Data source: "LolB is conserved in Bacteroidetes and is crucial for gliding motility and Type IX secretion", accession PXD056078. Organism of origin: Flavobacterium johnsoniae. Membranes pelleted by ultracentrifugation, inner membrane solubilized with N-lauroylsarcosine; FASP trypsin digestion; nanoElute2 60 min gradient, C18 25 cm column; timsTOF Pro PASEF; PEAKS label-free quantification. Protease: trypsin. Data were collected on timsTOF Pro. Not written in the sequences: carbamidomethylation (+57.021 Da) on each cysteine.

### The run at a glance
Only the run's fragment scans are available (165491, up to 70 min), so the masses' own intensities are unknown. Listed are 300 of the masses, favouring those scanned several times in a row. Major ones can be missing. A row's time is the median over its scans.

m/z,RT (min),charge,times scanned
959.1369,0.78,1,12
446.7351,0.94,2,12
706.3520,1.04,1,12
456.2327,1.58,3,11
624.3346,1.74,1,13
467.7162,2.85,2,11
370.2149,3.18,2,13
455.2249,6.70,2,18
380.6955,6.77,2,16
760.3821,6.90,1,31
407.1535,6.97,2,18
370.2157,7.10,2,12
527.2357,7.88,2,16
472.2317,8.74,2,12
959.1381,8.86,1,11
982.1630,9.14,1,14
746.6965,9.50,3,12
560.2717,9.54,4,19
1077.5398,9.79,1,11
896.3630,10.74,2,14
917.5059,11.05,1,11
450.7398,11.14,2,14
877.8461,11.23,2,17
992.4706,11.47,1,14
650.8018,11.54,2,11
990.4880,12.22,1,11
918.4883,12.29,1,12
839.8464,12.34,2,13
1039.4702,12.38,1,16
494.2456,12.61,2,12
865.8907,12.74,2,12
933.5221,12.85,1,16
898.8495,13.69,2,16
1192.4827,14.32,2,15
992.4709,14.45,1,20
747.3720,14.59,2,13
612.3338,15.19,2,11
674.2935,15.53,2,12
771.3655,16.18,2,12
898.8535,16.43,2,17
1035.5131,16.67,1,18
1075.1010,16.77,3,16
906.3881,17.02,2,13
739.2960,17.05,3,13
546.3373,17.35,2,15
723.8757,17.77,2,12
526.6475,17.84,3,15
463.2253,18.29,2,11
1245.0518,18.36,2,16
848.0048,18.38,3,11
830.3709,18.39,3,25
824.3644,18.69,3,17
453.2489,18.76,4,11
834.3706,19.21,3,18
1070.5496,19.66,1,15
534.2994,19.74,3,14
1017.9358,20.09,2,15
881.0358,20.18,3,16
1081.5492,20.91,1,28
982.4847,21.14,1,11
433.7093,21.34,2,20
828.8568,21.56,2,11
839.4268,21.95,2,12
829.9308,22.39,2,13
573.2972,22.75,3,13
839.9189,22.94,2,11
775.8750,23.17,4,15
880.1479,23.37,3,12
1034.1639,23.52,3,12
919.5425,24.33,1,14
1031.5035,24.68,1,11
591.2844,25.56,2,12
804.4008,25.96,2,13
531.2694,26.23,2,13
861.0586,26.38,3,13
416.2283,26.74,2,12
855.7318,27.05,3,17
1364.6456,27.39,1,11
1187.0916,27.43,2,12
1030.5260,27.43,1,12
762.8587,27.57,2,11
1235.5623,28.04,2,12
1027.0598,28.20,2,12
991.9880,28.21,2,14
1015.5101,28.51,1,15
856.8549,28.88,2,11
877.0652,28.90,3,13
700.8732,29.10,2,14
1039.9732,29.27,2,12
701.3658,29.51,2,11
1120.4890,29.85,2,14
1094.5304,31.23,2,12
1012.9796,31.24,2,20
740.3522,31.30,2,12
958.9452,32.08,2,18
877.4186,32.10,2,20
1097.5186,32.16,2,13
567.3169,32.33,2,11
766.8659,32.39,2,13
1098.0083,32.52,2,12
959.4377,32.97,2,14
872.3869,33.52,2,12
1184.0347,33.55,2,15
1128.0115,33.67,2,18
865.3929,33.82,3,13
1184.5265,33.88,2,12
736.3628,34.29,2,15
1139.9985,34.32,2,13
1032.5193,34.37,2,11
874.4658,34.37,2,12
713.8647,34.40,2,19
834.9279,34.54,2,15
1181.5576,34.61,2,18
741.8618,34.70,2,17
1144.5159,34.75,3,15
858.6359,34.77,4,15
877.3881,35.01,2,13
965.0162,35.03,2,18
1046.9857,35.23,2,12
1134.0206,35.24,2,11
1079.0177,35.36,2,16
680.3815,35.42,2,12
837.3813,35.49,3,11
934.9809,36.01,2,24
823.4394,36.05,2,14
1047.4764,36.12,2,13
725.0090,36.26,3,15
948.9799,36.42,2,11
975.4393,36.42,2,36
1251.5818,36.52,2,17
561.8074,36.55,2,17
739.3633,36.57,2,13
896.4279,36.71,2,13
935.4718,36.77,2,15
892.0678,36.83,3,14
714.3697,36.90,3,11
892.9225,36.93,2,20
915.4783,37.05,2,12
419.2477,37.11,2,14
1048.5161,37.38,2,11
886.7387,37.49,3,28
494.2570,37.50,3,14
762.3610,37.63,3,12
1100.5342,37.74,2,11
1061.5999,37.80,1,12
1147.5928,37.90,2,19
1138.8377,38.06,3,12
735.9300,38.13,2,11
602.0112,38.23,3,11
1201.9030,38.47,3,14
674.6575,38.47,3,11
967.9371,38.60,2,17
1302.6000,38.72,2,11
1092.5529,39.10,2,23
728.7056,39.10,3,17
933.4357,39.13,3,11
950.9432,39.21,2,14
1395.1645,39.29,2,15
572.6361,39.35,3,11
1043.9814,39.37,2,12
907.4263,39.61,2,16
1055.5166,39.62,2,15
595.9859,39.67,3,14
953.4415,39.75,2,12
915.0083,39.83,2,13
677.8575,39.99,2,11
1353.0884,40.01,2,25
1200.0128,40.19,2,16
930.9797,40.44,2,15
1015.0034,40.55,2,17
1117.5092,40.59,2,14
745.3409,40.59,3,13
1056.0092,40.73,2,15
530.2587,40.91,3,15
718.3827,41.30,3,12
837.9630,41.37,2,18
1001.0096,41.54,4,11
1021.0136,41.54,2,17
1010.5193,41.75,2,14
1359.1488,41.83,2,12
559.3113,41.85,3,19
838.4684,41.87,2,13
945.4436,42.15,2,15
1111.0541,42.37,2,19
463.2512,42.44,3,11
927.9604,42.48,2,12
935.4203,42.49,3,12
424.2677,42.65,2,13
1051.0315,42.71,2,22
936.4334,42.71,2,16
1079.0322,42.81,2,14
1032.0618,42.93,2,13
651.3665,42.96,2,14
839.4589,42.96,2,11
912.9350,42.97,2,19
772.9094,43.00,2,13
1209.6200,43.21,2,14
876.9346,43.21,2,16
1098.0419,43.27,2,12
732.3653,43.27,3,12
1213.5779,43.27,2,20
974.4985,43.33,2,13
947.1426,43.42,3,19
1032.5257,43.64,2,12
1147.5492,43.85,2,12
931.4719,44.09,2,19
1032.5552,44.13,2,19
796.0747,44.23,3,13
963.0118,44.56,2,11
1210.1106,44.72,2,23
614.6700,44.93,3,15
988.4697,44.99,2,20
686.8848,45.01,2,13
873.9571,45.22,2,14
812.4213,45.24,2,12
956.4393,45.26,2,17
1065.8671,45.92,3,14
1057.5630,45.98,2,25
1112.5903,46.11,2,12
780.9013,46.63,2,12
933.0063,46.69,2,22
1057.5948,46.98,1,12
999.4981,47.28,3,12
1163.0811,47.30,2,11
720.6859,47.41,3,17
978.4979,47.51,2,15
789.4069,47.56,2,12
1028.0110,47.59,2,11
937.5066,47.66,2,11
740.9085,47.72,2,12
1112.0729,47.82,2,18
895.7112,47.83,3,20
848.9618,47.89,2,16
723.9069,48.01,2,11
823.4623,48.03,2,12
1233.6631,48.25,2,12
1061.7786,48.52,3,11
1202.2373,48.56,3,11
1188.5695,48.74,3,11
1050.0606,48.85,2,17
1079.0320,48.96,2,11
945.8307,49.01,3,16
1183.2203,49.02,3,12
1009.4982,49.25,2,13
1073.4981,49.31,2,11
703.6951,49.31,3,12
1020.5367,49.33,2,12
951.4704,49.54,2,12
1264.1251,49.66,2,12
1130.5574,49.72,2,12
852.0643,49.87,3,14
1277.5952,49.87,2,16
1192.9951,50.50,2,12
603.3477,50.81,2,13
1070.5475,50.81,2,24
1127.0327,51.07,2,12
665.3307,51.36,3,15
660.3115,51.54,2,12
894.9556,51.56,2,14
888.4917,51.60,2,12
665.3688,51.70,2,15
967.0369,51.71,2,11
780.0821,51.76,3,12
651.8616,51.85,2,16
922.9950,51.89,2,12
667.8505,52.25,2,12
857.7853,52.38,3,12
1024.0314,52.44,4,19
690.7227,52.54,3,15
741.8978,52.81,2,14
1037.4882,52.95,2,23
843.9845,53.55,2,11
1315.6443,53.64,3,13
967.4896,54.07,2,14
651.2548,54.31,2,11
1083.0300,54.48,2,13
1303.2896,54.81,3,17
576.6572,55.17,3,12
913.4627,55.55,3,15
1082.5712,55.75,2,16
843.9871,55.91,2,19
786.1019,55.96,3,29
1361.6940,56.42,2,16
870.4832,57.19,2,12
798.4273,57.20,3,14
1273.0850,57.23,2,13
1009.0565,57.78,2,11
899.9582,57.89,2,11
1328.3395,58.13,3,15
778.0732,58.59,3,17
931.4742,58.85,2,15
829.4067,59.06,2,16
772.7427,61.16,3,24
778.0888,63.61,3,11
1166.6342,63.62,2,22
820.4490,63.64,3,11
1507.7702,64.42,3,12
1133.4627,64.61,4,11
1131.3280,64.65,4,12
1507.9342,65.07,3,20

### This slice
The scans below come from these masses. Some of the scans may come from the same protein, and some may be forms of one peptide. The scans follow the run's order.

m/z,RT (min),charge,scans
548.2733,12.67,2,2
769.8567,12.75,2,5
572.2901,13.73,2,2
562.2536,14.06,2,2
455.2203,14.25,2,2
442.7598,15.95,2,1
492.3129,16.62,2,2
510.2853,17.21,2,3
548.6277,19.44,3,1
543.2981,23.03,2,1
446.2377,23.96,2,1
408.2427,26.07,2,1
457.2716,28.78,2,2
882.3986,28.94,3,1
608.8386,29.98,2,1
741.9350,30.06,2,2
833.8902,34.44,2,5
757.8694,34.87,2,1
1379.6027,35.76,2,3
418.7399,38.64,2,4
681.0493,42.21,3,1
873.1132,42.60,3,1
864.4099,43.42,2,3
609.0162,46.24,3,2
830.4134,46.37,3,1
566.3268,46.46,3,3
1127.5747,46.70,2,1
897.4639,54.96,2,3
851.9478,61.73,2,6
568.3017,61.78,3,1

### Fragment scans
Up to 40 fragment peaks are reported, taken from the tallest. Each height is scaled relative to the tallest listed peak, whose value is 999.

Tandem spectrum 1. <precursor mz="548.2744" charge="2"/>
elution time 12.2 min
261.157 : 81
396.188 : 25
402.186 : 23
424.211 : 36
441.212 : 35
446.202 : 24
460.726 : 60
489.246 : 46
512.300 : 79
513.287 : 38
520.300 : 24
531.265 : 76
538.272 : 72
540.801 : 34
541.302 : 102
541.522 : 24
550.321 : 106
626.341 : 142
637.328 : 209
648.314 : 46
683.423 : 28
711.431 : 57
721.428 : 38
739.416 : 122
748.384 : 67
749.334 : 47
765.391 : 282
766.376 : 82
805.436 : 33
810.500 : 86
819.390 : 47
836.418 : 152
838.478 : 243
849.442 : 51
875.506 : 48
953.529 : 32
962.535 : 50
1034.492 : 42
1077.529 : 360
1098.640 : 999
What each peak is:
y3: 261.16
y4: 424.21
b5-H2O: 441.21
y9-NH3 2+: 460.73
y10-NH3 2+: 489.25
y5: 538.27
y6: 637.33
y7: 765.39
y8-NH3: 819.39
y8: 836.42
Likeliest peptide: TGTAQVNYGGK
Estimated probability: 99%
Protein: Peptidoglycan glycosyltransferase (Fjoh_1805, A5FIX8)

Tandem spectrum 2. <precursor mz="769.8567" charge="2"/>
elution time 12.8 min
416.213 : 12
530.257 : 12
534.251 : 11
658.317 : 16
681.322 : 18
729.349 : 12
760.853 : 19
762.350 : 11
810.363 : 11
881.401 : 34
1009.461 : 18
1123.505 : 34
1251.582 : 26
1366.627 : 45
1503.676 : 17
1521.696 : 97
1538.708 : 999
What each peak is:
b4: 416.21
b5: 530.26
y4: 534.25
b6: 658.32
y5: 681.32
b7: 729.35
p-H2O 2+: 760.85
y6: 810.36
y7: 881.40
y8: 1009.46
y9: 1123.51
y10: 1251.58
y11: 1366.63
p: 1538.71
Likeliest peptide: ATDKNQAEFETER
Estimated probability: 99%
Protein: Hypothetical lipoprotein (Fjoh_0097, A5FNT5)

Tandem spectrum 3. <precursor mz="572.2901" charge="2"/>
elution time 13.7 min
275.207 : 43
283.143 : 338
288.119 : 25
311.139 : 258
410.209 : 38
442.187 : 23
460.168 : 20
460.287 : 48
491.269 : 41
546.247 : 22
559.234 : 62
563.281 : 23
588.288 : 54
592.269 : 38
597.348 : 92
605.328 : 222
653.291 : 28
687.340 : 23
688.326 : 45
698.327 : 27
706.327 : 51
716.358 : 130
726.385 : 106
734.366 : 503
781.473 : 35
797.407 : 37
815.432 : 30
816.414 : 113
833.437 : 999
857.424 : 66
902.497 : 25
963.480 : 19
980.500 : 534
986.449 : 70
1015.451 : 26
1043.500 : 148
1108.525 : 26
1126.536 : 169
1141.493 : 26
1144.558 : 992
What each peak is:
y2: 275.21
a2: 283.14
b2: 311.14
b3: 410.21
ENTD internal: 460.17
p-H2O 2+: 563.28
y5: 605.33
b5: 653.29
y6-H2O: 716.36
y6: 734.37
y7-H2O: 815.43
y7-NH3: 816.41
y7: 833.44
y8-NH3: 963.48
y8: 980.50
Likeliest peptide: YFVENTDKK
Estimated probability: 99%
Protein: Hypothetical lipoprotein (Fjoh_0097, A5FNT5)

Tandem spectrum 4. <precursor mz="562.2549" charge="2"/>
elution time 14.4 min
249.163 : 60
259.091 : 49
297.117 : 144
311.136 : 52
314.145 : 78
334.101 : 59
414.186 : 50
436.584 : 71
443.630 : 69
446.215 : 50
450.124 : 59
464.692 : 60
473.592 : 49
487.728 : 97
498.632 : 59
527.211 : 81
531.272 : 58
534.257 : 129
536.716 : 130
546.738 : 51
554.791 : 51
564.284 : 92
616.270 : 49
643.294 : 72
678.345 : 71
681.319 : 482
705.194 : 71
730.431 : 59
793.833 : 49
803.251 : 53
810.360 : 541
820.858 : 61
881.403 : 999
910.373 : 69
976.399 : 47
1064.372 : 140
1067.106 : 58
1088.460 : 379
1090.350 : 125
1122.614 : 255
Compared with scan 2, this peptide measures about 415.20 Da lighter. The peaks in common include that scan's y4, y5, y6 and y7. Shifted by that mass: scan 2's b7 to 314.15 (b3 here).
What each peak is:
b3-NH3: 297.12
b3: 314.15
y4: 534.26
y5: 681.32
y6: 810.36
y7: 881.40
Likeliest peptide: NQAEFETER
Estimated probability: 99%
Protein: Hypothetical lipoprotein (Fjoh_0097, A5FNT5)

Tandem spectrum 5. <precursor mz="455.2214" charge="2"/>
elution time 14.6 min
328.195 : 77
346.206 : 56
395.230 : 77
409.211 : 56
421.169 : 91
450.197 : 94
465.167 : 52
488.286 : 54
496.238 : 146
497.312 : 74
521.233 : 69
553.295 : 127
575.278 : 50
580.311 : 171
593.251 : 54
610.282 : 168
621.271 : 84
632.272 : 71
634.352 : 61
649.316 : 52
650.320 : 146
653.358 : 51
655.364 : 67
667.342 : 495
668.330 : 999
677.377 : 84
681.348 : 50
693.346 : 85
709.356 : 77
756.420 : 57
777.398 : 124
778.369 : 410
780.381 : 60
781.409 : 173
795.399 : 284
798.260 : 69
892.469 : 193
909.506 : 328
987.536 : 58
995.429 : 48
What each peak is:
y3: 409.21
y4: 496.24
y5-NH3: 593.25
y5: 610.28
y6: 709.36
y7: 780.38
Likeliest peptide: EAVNSFDK
Estimated probability: 90%
Protein: Hypothetical lipoprotein (Fjoh_0097, A5FNT5)
Probable co-eluting peptide: IQSSFQAK/2 at m/z 454.75, with y3 346.21, y5 580.31, y6 667.34, y7 795.40

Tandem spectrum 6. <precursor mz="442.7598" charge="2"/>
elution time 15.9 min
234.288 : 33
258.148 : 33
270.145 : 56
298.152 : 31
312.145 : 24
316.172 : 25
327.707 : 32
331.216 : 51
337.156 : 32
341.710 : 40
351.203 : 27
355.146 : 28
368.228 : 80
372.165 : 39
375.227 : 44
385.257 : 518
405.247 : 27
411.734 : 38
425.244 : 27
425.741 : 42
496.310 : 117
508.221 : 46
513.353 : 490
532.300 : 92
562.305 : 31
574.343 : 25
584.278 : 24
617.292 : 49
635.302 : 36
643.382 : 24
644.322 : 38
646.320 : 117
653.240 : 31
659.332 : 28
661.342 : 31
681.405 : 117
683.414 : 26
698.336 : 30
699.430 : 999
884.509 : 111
What each peak is:
y5-NH3 2+: 341.71
b3-NH3: 355.15
y3-NH3: 368.23
b3: 372.17
y3: 385.26
y4: 513.35
y5: 699.43
p: 884.51
Likeliest peptide: GQWKPIR
Estimated probability: 80%
Protein: Peptidoglycan glycosyltransferase (Fjoh_1805, A5FIX8), if the peptide is right

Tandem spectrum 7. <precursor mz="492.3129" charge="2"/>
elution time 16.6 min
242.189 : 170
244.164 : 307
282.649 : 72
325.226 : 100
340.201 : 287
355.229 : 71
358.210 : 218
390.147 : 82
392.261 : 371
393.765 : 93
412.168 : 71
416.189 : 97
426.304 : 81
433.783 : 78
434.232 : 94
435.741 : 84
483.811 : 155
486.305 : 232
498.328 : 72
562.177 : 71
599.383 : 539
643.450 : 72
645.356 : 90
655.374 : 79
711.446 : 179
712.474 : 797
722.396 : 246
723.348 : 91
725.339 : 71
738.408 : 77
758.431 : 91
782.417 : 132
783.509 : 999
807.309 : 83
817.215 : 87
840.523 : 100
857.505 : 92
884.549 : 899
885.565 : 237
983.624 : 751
What each peak is:
y2: 244.16
y3-H2O: 340.20
y3: 358.21
y7 2+: 392.26
y8-H2O 2+: 433.78
p-NH3 2+: 483.81
y4: 486.31
b5: 498.33
y5: 599.38
y6: 712.47
y7: 783.51
y8: 884.55
p: 983.62
Likeliest peptide: VTAILKNPK
Estimated probability: 99%
Protein: Hypothetical lipoprotein (Fjoh_0097, A5FNT5)

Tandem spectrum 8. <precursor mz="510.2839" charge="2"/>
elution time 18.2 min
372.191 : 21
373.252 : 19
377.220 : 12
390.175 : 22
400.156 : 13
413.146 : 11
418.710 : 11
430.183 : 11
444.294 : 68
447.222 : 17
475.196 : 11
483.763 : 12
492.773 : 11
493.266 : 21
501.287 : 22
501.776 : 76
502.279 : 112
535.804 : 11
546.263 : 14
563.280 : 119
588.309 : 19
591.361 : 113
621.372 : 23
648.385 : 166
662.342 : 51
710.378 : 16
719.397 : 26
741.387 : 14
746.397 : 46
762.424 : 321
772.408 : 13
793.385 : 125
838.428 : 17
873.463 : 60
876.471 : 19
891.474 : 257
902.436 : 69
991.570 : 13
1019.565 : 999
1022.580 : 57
What each peak is:
b3: 372.19
y3: 373.25
y4: 444.29
p-H2O 2+: 501.29
p-NH3 2+: 501.78
y5: 591.36
y6: 648.39
b7: 746.40
y7: 762.42
y8-H2O: 873.46
y8: 891.47
p: 1019.57
Likeliest peptide: KENGFAVVR
Estimated probability: 99%
Protein: Hypothetical lipoprotein (Fjoh_0097, A5FNT5)

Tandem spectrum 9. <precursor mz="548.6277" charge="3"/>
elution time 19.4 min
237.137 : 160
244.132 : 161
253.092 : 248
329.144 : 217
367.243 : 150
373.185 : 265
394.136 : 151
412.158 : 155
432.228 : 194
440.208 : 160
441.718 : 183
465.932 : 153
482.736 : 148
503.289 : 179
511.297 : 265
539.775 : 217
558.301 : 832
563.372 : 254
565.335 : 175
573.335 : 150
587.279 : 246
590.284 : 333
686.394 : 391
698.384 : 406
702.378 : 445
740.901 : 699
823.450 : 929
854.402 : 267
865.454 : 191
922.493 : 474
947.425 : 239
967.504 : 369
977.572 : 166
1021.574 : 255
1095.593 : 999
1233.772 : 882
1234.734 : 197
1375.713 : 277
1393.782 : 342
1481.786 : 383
What each peak is:
y9 2+: 511.30
y5: 558.30
y6: 686.39
y13 2+: 740.90
y7: 823.45
y9: 1021.57
y12: 1393.78
Likeliest peptide: YSCIVVVHKPNTAR
Estimated probability: 90%
Protein: Peptidoglycan glycosyltransferase (Fjoh_1805, A5FIX8)

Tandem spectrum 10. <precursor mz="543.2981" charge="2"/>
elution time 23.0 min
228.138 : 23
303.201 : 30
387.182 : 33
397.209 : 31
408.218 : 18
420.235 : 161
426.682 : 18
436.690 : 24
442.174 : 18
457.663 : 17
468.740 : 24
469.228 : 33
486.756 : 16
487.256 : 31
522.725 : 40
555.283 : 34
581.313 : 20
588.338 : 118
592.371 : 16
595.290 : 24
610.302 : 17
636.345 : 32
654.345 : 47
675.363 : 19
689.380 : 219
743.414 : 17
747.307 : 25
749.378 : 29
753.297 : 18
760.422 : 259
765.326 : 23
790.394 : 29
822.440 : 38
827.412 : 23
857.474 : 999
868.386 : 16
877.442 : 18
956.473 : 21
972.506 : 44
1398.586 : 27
What each peak is:
y3: 303.20
b4: 397.21
y9-H2O 2+: 420.24
y10 2+: 486.76
b6: 555.28
y6: 588.34
b7-H2O: 636.35
b7: 654.35
y7: 689.38
y8: 760.42
y9: 857.47
y10: 972.51
Likeliest peptide: IDPATGVEVGK
Estimated probability: 99%
Protein: Peptidoglycan glycosyltransferase (Fjoh_1805, A5FIX8)

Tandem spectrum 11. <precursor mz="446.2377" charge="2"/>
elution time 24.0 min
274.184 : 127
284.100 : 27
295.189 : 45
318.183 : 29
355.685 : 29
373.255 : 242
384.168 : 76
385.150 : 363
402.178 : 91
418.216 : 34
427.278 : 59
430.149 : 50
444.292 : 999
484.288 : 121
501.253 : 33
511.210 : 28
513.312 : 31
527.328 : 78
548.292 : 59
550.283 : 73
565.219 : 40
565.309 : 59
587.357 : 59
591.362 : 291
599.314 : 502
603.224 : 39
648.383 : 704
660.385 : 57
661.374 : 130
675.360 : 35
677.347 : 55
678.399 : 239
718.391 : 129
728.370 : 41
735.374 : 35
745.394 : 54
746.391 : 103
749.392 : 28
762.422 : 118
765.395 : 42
Relative to scan 8, the neutral mass is about 128.09 Da lighter. Recurring here: scan 8's y3, y4, y5, y6 and y7.
What each peak is:
y2: 274.18
FAV internal: 318.18
y3: 373.26
y4: 444.29
y5: 591.36
y6: 648.38
y7-NH3: 745.39
y7: 762.42
Likeliest peptide: ENGFAVVR
Estimated probability: 99%
Protein: Hypothetical lipoprotein (Fjoh_0097, A5FNT5)

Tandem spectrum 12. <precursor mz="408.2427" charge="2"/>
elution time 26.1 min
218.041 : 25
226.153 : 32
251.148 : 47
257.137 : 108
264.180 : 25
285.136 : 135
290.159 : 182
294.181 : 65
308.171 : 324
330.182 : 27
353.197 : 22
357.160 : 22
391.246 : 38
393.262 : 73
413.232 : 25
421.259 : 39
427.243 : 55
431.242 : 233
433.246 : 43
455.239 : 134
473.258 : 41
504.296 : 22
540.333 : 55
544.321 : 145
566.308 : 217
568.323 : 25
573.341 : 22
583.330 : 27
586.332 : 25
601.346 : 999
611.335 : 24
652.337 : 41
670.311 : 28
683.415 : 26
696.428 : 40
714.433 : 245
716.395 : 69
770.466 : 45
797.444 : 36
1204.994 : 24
What each peak is:
LH internal: 251.15
HF internal: 285.14
y2: 294.18
GLH internal: 308.17
y3-H2O: 413.23
LGLH internal: 421.26
y3: 431.24
GLHF internal: 455.24
b5-H2O: 504.30
y4: 544.32
y5: 601.35
y6: 714.43
Likeliest peptide: TLGLHFK
Estimated probability: 99%
Protein: Peptidoglycan glycosyltransferase (Fjoh_1805, A5FIX8)

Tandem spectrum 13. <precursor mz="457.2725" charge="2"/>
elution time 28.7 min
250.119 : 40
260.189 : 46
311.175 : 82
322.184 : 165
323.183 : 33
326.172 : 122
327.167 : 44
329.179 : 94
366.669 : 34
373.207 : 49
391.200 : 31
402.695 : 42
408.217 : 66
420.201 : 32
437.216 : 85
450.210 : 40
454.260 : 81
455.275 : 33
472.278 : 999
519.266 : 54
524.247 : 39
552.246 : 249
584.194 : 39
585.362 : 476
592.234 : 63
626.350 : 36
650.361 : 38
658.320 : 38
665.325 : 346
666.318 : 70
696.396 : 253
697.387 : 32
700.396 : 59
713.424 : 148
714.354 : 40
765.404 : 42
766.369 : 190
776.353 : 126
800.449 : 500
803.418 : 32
What each peak is:
b3-H2O: 311.18
IPD internal: 326.17
b3: 329.18
y4-H2O: 454.26
y4: 472.28
y5: 585.36
y6-NH3: 696.40
y6: 713.42
y7: 800.45
Likeliest peptide: LSQIPDLK
Estimated probability: 99%
Protein: Peptidoglycan glycosyltransferase (Fjoh_1805, A5FIX8)

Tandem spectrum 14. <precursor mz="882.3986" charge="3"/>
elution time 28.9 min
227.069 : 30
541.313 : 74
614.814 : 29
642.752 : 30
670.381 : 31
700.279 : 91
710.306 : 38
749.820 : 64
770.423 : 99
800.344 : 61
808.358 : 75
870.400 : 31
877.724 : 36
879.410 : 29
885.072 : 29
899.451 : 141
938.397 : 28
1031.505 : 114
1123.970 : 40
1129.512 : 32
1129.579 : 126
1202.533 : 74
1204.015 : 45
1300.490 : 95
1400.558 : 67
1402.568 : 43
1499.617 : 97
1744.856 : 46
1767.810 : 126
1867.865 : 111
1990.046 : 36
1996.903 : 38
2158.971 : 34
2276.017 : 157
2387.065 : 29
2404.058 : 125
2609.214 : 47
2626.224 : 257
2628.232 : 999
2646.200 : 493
What each peak is:
y5: 541.31
y11 2+: 614.81
b12-H2O 2+: 700.28
b13-H2O 2+: 749.82
y7: 770.42
b14 2+: 808.36
y8: 899.45
b16 2+: 938.40
y20-NH3 2+: 1129.51
y10: 1129.58
y21 2+: 1202.53
b11-H2O: 1300.49
b12-NH3: 1400.56
b13-NH3: 1499.62
y17: 1867.87
y18: 1996.90
y21-NH3: 2387.07
y21: 2404.06
Likeliest peptide: QLEDYEADHGCVVVMETQTGHVK
Estimated probability: 90%
Protein: Peptidoglycan glycosyltransferase (Fjoh_1805, A5FIX8)

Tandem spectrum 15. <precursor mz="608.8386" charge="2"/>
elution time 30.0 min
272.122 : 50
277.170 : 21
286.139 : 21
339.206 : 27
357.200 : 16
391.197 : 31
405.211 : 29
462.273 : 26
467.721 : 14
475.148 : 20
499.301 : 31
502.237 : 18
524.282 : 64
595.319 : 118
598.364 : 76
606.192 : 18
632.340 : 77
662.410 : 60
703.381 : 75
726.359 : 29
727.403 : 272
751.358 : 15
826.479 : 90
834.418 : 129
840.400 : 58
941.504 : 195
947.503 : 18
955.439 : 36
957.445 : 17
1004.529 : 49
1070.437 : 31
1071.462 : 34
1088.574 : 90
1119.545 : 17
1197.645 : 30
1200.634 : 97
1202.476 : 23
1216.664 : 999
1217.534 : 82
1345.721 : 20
What each peak is:
b3: 391.20
y4: 499.30
y5: 598.36
y6: 727.40
y7: 826.48
y8: 941.50
y9: 1088.57
p: 1216.66
Likeliest peptide: KFDVEVINPR
Estimated probability: 99%
Protein: Peptidoglycan glycosyltransferase (Fjoh_1805, A5FIX8)
Probable co-eluting peptide: VDGLMANLNSGK/2 at m/z 609.81, with b3 272.12, y4 405.21, y6 632.34, y8 834.42, y9 947.50, y11 1119.55

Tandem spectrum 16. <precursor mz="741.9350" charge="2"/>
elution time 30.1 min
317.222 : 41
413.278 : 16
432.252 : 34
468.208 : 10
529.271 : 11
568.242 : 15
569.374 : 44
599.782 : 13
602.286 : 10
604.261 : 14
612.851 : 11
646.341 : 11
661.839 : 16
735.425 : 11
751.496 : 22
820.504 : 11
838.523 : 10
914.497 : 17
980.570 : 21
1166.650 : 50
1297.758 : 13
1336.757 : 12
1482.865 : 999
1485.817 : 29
What each peak is:
y3: 317.22
b4: 413.28
y4: 432.25
y5-NH3: 529.27
b5: 569.37
b8-H2O: 820.50
b8: 838.52
y9: 914.50
b11: 1166.65
b13: 1336.76
p: 1482.87
Likeliest peptide: SVILRPATVNDLGK
Estimated probability: 90%
Protein: GCN5-related N-acetyltransferase (Fjoh_2779, A5FG65)

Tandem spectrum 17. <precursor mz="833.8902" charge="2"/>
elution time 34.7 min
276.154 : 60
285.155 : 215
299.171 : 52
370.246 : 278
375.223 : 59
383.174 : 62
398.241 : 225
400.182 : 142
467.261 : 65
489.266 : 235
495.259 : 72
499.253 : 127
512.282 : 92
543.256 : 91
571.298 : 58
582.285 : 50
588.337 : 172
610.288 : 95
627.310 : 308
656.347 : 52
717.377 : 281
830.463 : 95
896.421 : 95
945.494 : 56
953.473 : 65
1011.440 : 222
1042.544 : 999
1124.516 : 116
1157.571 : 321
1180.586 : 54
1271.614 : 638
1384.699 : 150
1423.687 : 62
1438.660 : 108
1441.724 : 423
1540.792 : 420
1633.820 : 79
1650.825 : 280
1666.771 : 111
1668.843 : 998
What each peak is: no assignments
Likeliest peptide: none found

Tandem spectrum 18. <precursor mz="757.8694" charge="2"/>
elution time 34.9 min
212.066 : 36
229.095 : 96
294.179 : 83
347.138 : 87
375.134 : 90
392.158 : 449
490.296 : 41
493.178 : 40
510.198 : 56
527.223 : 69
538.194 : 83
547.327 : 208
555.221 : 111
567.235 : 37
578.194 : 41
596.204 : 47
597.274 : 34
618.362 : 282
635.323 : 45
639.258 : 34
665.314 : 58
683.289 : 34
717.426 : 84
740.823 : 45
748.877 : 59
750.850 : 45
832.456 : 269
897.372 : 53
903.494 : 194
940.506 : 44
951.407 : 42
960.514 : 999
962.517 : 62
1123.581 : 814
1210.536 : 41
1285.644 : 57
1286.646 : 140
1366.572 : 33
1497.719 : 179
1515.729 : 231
What each peak is:
b2-NH3: 212.07
b2: 229.10
y2: 294.18
b3-NH3: 375.13
b3: 392.16
y4: 490.30
a4: 527.22
b4-NH3: 538.19
y5: 547.33
b4: 555.22
y6: 618.36
y12-NH3 2+: 635.32
b6: 683.29
y7: 717.43
y8: 832.46
b8: 897.37
y9: 903.49
y10: 960.51
y11: 1123.58
y12: 1286.65
Likeliest peptide: NNYYGADVAGPVFK
Estimated probability: 99%
Protein: Peptidoglycan glycosyltransferase (Fjoh_1805, A5FIX8)

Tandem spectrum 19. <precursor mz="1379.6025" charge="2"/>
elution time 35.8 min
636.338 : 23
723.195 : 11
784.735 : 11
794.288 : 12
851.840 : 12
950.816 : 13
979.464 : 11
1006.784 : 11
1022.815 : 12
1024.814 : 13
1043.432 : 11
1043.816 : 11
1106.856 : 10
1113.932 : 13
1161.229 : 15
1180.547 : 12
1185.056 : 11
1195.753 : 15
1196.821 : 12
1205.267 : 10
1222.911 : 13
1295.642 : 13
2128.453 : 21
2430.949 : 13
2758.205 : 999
What each peak is:
y6: 636.34
y11: 1180.55
p: 2758.21
Likeliest peptide: AEDGSYYETTNYAIAESQEPGSTFK
Estimated probability: 60%
Protein: Peptidoglycan glycosyltransferase (Fjoh_1805, A5FIX8), if the peptide is right

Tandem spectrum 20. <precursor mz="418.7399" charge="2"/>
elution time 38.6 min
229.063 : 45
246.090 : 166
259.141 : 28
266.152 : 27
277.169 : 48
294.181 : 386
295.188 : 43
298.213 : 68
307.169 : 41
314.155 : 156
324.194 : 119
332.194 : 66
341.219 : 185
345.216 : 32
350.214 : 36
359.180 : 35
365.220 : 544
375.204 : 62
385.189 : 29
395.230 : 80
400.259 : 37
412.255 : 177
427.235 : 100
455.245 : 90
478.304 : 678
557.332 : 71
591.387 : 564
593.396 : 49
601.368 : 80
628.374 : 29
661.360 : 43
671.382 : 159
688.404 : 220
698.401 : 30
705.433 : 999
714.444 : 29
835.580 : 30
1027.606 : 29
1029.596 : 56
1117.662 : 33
What each peak is:
b2-NH3: 229.06
b2: 246.09
y2: 294.18
ILA internal: 298.21
NIL internal: 341.22
b3: 359.18
y3: 365.22
NILA internal: 412.26
y4: 478.30
y5: 591.39
y6-NH3: 688.40
y6: 705.43
Likeliest peptide: MNILAFK
Estimated probability: 99%
Protein: Hypothetical lipoprotein (Fjoh_0097, A5FNT5)

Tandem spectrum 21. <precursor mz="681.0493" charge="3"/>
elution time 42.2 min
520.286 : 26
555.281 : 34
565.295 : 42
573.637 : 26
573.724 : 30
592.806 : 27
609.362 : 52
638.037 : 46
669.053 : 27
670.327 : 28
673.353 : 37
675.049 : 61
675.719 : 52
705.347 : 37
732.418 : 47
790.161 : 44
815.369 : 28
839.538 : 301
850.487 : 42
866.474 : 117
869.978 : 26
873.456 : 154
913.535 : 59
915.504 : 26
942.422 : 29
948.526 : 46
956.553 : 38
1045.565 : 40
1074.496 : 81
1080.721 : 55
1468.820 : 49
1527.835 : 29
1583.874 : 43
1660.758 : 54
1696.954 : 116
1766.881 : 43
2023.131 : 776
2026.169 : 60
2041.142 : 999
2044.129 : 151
What each peak is:
b5-H2O: 555.28
b10-H2O 2+: 592.81
y16 3+: 638.04
p-H2O 3+: 675.05
b7-H2O: 815.37
y7: 839.54
y16 2+: 956.55
b9: 1074.50
y9: 1080.72
y13: 1583.87
y14: 1696.95
p: 2041.14
Likeliest peptide: ESKIDMEQLKPLQQLIK
Estimated probability: 90%
Protein: Hypothetical lipoprotein (Fjoh_0097, A5FNT5)

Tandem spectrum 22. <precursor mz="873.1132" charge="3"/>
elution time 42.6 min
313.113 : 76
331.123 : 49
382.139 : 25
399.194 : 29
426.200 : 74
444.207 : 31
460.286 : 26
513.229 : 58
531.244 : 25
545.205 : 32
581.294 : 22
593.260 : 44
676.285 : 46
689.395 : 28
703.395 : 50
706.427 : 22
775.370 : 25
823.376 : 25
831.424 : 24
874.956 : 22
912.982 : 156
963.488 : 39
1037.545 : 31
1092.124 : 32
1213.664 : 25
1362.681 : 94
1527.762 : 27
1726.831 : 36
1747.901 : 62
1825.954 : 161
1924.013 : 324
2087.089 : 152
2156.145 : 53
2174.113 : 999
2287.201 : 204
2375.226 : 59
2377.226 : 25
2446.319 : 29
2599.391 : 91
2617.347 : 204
What each peak is:
b4-H2O: 313.11
b4: 331.12
b5-H2O: 426.20
b5: 444.21
y4: 460.29
b6-H2O: 513.23
b6: 531.24
b7-H2O: 676.29
y6-NH3: 689.40
y6: 706.43
b8-H2O: 775.37
y16 2+: 912.98
y17: 1924.01
y18: 2087.09
y19-H2O: 2156.15
y19: 2174.11
y20: 2287.20
Likeliest peptide: DGASISYVGSDENIKEFVVFANKK
Estimated probability: 90%
Protein: Hypothetical lipoprotein (Fjoh_0097, A5FNT5)

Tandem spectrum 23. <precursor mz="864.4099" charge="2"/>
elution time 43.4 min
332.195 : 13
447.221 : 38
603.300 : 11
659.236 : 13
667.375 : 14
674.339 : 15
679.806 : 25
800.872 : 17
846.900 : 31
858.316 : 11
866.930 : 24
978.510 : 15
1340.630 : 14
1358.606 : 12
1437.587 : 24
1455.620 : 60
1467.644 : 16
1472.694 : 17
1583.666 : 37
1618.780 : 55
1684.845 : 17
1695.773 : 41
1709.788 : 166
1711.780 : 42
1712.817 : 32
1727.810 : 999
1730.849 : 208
What each peak is:
y3: 332.20
b12: 1467.64
p: 1727.81
Likeliest peptide: (pyro)-QEVSYEKYEKEANK
Estimated probability: 50%
Protein: Peptidoglycan glycosyltransferase (Fjoh_1805, A5FIX8), if the peptide is right

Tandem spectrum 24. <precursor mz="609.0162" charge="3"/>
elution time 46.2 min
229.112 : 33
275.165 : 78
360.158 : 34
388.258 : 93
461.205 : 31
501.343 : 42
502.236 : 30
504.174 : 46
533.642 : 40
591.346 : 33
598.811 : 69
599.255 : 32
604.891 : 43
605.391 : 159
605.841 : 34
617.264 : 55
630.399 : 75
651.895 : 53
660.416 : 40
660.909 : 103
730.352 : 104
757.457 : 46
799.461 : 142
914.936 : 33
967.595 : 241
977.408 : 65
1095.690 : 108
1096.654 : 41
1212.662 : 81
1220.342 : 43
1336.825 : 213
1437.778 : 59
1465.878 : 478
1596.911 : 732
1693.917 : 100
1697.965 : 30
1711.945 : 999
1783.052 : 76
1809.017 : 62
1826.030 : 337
What each peak is:
b3: 360.16
y3: 388.26
y4: 501.34
MEQL internal: 502.24
DMEQ internal: 504.17
b10 2+: 598.81
b5-H2O: 599.26
y10 2+: 604.89
b5: 617.26
y11-NH3 2+: 660.42
b6: 730.35
y6: 757.46
y8: 967.60
y9: 1095.69
y11: 1336.83
b12: 1437.78
y12: 1465.88
y13: 1596.91
y14-H2O: 1693.92
y14: 1711.95
Likeliest peptide: IDMEQLKPLQQLIKQ
Estimated probability: 99%
Protein: Hypothetical lipoprotein (Fjoh_0097, A5FNT5)

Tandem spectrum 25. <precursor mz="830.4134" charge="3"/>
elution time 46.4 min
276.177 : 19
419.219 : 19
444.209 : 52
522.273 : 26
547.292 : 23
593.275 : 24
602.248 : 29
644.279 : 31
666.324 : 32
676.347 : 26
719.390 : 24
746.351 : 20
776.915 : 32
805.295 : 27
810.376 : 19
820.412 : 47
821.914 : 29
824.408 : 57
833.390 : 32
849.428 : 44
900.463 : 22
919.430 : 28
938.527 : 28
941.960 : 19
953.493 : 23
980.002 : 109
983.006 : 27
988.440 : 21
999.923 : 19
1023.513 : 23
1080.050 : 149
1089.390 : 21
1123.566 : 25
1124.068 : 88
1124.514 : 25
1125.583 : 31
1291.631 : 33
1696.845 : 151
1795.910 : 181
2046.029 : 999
Relative to scan 22, this peptide measures about 128.10 Da lighter. Shared peaks include that scan's b5. Shifted by that mass: scan 22's y17 to 1795.91 (y16 here), y19 to 2046.03 (y18 here).
What each peak is:
b5: 444.21
y12 2+: 719.39
y13 2+: 776.92
y14 2+: 820.41
p-H2O 3+: 824.41
b16 2+: 833.39
b10-H2O: 919.43
y8: 953.49
y17 2+: 980.00
y18 2+: 1023.51
y19 2+: 1080.05
y20 2+: 1123.57
y15: 1696.85
y16: 1795.91
y18: 2046.03
Likeliest peptide: DGASISYVGSDENIKEFVVFANK
Estimated probability: 99%
Protein: Hypothetical lipoprotein (Fjoh_0097, A5FNT5)

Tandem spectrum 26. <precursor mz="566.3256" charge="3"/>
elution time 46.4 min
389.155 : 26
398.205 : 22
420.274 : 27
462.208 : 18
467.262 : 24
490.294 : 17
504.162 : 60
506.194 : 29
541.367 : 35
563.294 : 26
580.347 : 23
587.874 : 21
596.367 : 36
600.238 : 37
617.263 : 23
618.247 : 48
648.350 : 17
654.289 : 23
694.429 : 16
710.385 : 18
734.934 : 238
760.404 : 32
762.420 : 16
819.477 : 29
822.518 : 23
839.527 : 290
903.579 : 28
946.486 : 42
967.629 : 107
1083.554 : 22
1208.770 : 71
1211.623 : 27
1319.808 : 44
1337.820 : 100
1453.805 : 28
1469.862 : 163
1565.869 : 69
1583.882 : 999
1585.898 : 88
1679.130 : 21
Relative to scan 24, the neutral mass is about 128.07 Da lighter. The peaks in common include that scan's b5. Shifted by that mass: scan 24's y8 to 839.53 (y7 here), y9 to 967.63 (y8 here), y11 to 1208.77 (y10 here), y12 to 1337.82 (y11 here), y14 to 1583.88 (y13 here).
What each peak is:
y7 2+: 420.27
PLQQ internal: 467.26
y12 3+: 490.29
PLQQL internal: 580.35
y10-NH3 2+: 596.37
b5-NH3: 600.24
b5: 617.26
b12-H2O 2+: 710.39
y12 2+: 734.93
y7-NH3: 822.52
y7: 839.53
y8: 967.63
y10: 1208.77
y11-H2O: 1319.81
y11: 1337.82
y13-H2O: 1565.87
y13: 1583.88
Likeliest peptide: IDMEQLKPLQQLIK
Estimated probability: 99%
Protein: Hypothetical lipoprotein (Fjoh_0097, A5FNT5)

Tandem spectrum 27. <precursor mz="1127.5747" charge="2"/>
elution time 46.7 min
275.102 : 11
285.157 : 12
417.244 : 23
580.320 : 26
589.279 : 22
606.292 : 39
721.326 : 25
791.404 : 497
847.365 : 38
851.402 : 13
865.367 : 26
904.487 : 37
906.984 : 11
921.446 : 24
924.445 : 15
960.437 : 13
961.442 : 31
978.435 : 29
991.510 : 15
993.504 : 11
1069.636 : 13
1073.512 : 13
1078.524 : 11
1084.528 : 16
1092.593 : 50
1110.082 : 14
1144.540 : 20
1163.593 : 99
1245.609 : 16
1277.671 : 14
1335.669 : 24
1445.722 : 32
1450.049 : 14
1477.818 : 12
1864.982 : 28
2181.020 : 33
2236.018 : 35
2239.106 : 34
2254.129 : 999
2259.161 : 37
What each peak is:
b3: 285.16
y3: 417.24
y4: 580.32
b6: 606.29
b7: 721.33
y6: 791.40
b9-H2O: 847.37
b9: 865.37
y7: 904.49
b10-H2O: 960.44
b10-NH3: 961.44
b10: 978.44
y8: 991.51
b11-H2O: 1073.51
y10: 1163.59
b13-H2O: 1245.61
b15-H2O: 1445.72
p: 2254.13
Likeliest peptide: GNIYSADGSLLATSIPNYEIR
Estimated probability: 99%
Protein: Peptidoglycan glycosyltransferase (Fjoh_1805, A5FIX8)

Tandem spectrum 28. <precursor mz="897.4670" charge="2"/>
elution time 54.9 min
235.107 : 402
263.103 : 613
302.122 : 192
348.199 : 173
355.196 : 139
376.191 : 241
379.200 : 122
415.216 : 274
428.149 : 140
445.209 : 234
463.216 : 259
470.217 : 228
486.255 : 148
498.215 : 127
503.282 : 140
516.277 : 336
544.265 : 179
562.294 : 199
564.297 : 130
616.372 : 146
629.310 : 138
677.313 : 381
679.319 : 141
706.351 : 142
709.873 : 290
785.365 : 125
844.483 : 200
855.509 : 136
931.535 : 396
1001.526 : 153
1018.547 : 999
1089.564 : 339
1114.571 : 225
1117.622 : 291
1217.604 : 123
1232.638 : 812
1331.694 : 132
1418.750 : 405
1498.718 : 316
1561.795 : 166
What each peak is:
a2: 235.11
b2: 263.10
b3: 376.19
b4-H2O: 445.21
b4: 463.22
y4-NH3: 486.26
y4: 503.28
b5: 562.29
y5: 616.37
b6: 677.31
y13 2+: 709.87
y7: 844.48
y9-NH3: 1001.53
y9: 1018.55
y10: 1117.62
y11: 1232.64
y12: 1331.69
y13: 1418.75
Likeliest peptide: DFISVDVSSDILNLEK
Estimated probability: 99%
Protein: Hypothetical lipoprotein (Fjoh_0097, A5FNT5)

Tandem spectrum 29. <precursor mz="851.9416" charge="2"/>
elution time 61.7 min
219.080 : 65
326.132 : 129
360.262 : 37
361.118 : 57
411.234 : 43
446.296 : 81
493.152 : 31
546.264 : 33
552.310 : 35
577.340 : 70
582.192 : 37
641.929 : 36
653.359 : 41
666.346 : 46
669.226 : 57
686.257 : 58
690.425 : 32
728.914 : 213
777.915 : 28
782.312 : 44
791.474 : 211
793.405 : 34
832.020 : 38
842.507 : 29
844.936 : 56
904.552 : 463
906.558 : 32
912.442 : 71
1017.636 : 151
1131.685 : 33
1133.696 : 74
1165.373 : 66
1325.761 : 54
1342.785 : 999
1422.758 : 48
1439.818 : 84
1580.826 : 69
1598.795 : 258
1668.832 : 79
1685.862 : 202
What each peak is:
a2: 219.08
b3: 361.12
y4: 446.30
y5: 577.34
PNNIIT internal: 653.36
b6-NH3: 669.23
b6: 686.26
y6: 690.43
y13 2+: 728.91
b7-NH3: 782.31
y7: 791.47
y8: 904.55
b8: 912.44
y9: 1017.64
y10: 1131.69
y12-NH3: 1325.76
y12: 1342.79
y13-NH3: 1439.82
Likeliest peptide: DMNPNNIITLMSVLK
Estimated probability: 99%
Protein: Hypothetical lipoprotein (Fjoh_0097, A5FNT5)

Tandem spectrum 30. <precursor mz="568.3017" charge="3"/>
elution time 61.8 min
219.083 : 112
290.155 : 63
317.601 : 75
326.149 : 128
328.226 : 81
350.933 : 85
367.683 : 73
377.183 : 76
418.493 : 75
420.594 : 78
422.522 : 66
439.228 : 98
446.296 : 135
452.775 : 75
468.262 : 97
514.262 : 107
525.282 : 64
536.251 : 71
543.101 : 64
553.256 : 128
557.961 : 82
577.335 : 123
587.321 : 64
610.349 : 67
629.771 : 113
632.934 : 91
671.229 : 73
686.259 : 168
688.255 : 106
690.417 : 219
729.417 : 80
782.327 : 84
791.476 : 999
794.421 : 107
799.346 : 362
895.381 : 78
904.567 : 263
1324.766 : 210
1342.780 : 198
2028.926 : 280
The same neutral mass as scan 29, in a different charge state and at about the same time. Shared peaks include that scan's b6, y4, y5, y6, y7, y8 and y12.
What each peak is:
a2: 219.08
IIT internal: 328.23
PNNI internal: 439.23
y4: 446.30
y8 2+: 452.78
y5: 577.34
b6: 686.26
y6: 690.42
b7-NH3: 782.33
y7: 791.48
y14 2+: 794.42
b7: 799.35
b8-NH3: 895.38
y8: 904.57
y12-H2O: 1324.77
y12: 1342.78
Likeliest peptide: DMNPNNIITLMSVLK
Estimated probability: 99%
Protein: Hypothetical lipoprotein (Fjoh_0097, A5FNT5)

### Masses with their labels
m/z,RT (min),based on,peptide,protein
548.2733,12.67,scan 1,TGTAQVNYGGK,Peptidoglycan glycosyltransferase (A5FIX8)
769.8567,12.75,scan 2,ATDKNQAEFETER,Hypothetical lipoprotein (A5FNT5)
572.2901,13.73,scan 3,YFVENTDKK,Hypothetical lipoprotein (A5FNT5)
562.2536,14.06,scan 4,NQAEFETER,Hypothetical lipoprotein (A5FNT5)
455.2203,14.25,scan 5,EAVNSFDK,Hypothetical lipoprotein (A5FNT5)
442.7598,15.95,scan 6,GQWKPIR (uncertain),"Peptidoglycan glycosyltransferase (A5FIX8), if the peptide is right"
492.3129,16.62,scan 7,VTAILKNPK,Hypothetical lipoprotein (A5FNT5)
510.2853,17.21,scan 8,KENGFAVVR,Hypothetical lipoprotein (A5FNT5)
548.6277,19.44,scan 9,YSCIVVVHKPNTAR,Peptidoglycan glycosyltransferase (A5FIX8)
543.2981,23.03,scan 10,IDPATGVEVGK,Peptidoglycan glycosyltransferase (A5FIX8)
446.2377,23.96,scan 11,ENGFAVVR,Hypothetical lipoprotein (A5FNT5)
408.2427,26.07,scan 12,TLGLHFK,Peptidoglycan glycosyltransferase (A5FIX8)
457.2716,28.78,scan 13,LSQIPDLK,Peptidoglycan glycosyltransferase (A5FIX8)
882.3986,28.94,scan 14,QLEDYEADHGCVVVMETQTGHVK,Peptidoglycan glycosyltransferase (A5FIX8)
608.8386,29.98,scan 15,KFDVEVINPR,Peptidoglycan glycosyltransferase (A5FIX8)
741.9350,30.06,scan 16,SVILRPATVNDLGK,GCN5-related N-acetyltransferase (A5FG65)
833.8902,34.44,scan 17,no label,-
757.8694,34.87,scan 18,NNYYGADVAGPVFK,Peptidoglycan glycosyltransferase (A5FIX8)
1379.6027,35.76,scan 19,AEDGSYYETTNYAIAESQEPGSTFK (uncertain),"Peptidoglycan glycosyltransferase (A5FIX8), if the peptide is right"
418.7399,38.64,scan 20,MNILAFK,Hypothetical lipoprotein (A5FNT5)
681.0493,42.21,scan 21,ESKIDMEQLKPLQQLIK,Hypothetical lipoprotein (A5FNT5)
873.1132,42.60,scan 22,DGASISYVGSDENIKEFVVFANKK,Hypothetical lipoprotein (A5FNT5)
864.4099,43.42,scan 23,(pyro)-QEVSYEKYEKEANK (only a guess),"Peptidoglycan glycosyltransferase (A5FIX8), if the peptide is right"
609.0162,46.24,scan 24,IDMEQLKPLQQLIKQ,Hypothetical lipoprotein (A5FNT5)
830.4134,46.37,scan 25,DGASISYVGSDENIKEFVVFANK,Hypothetical lipoprotein (A5FNT5)
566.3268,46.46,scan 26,IDMEQLKPLQQLIK,Hypothetical lipoprotein (A5FNT5)
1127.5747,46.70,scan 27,GNIYSADGSLLATSIPNYEIR,Peptidoglycan glycosyltransferase (A5FIX8)
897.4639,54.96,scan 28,DFISVDVSSDILNLEK,Hypothetical lipoprotein (A5FNT5)
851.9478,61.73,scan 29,DMNPNNIITLMSVLK,Hypothetical lipoprotein (A5FNT5)
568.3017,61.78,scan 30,DMNPNNIITLMSVLK,Hypothetical lipoprotein (A5FNT5)

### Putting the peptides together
- Scans 1, 9, 10, 12, 13, 14, 15, 18 and 27: 9 peptides of Peptidoglycan glycosyltransferase (Fjoh_1805, A5FIX8). These scans cover residues 60-80, 182-192, 255-277, 394-400, 467-476, 513-523, 546-573 and 614-621 of its 669 residues. Scans 6, 19 and 23 may belong here too.
- Scans 2, 3, 4, 5, 7, 8, 11, 20, 21, 22, 24, 25, 26, 28, 29 and 30: 15 peptides of Hypothetical lipoprotein (Fjoh_0097, A5FNT5). These scans cover residues 28-52, 61-88, 91-99, 111-142 and 147-179 of its 179 residues.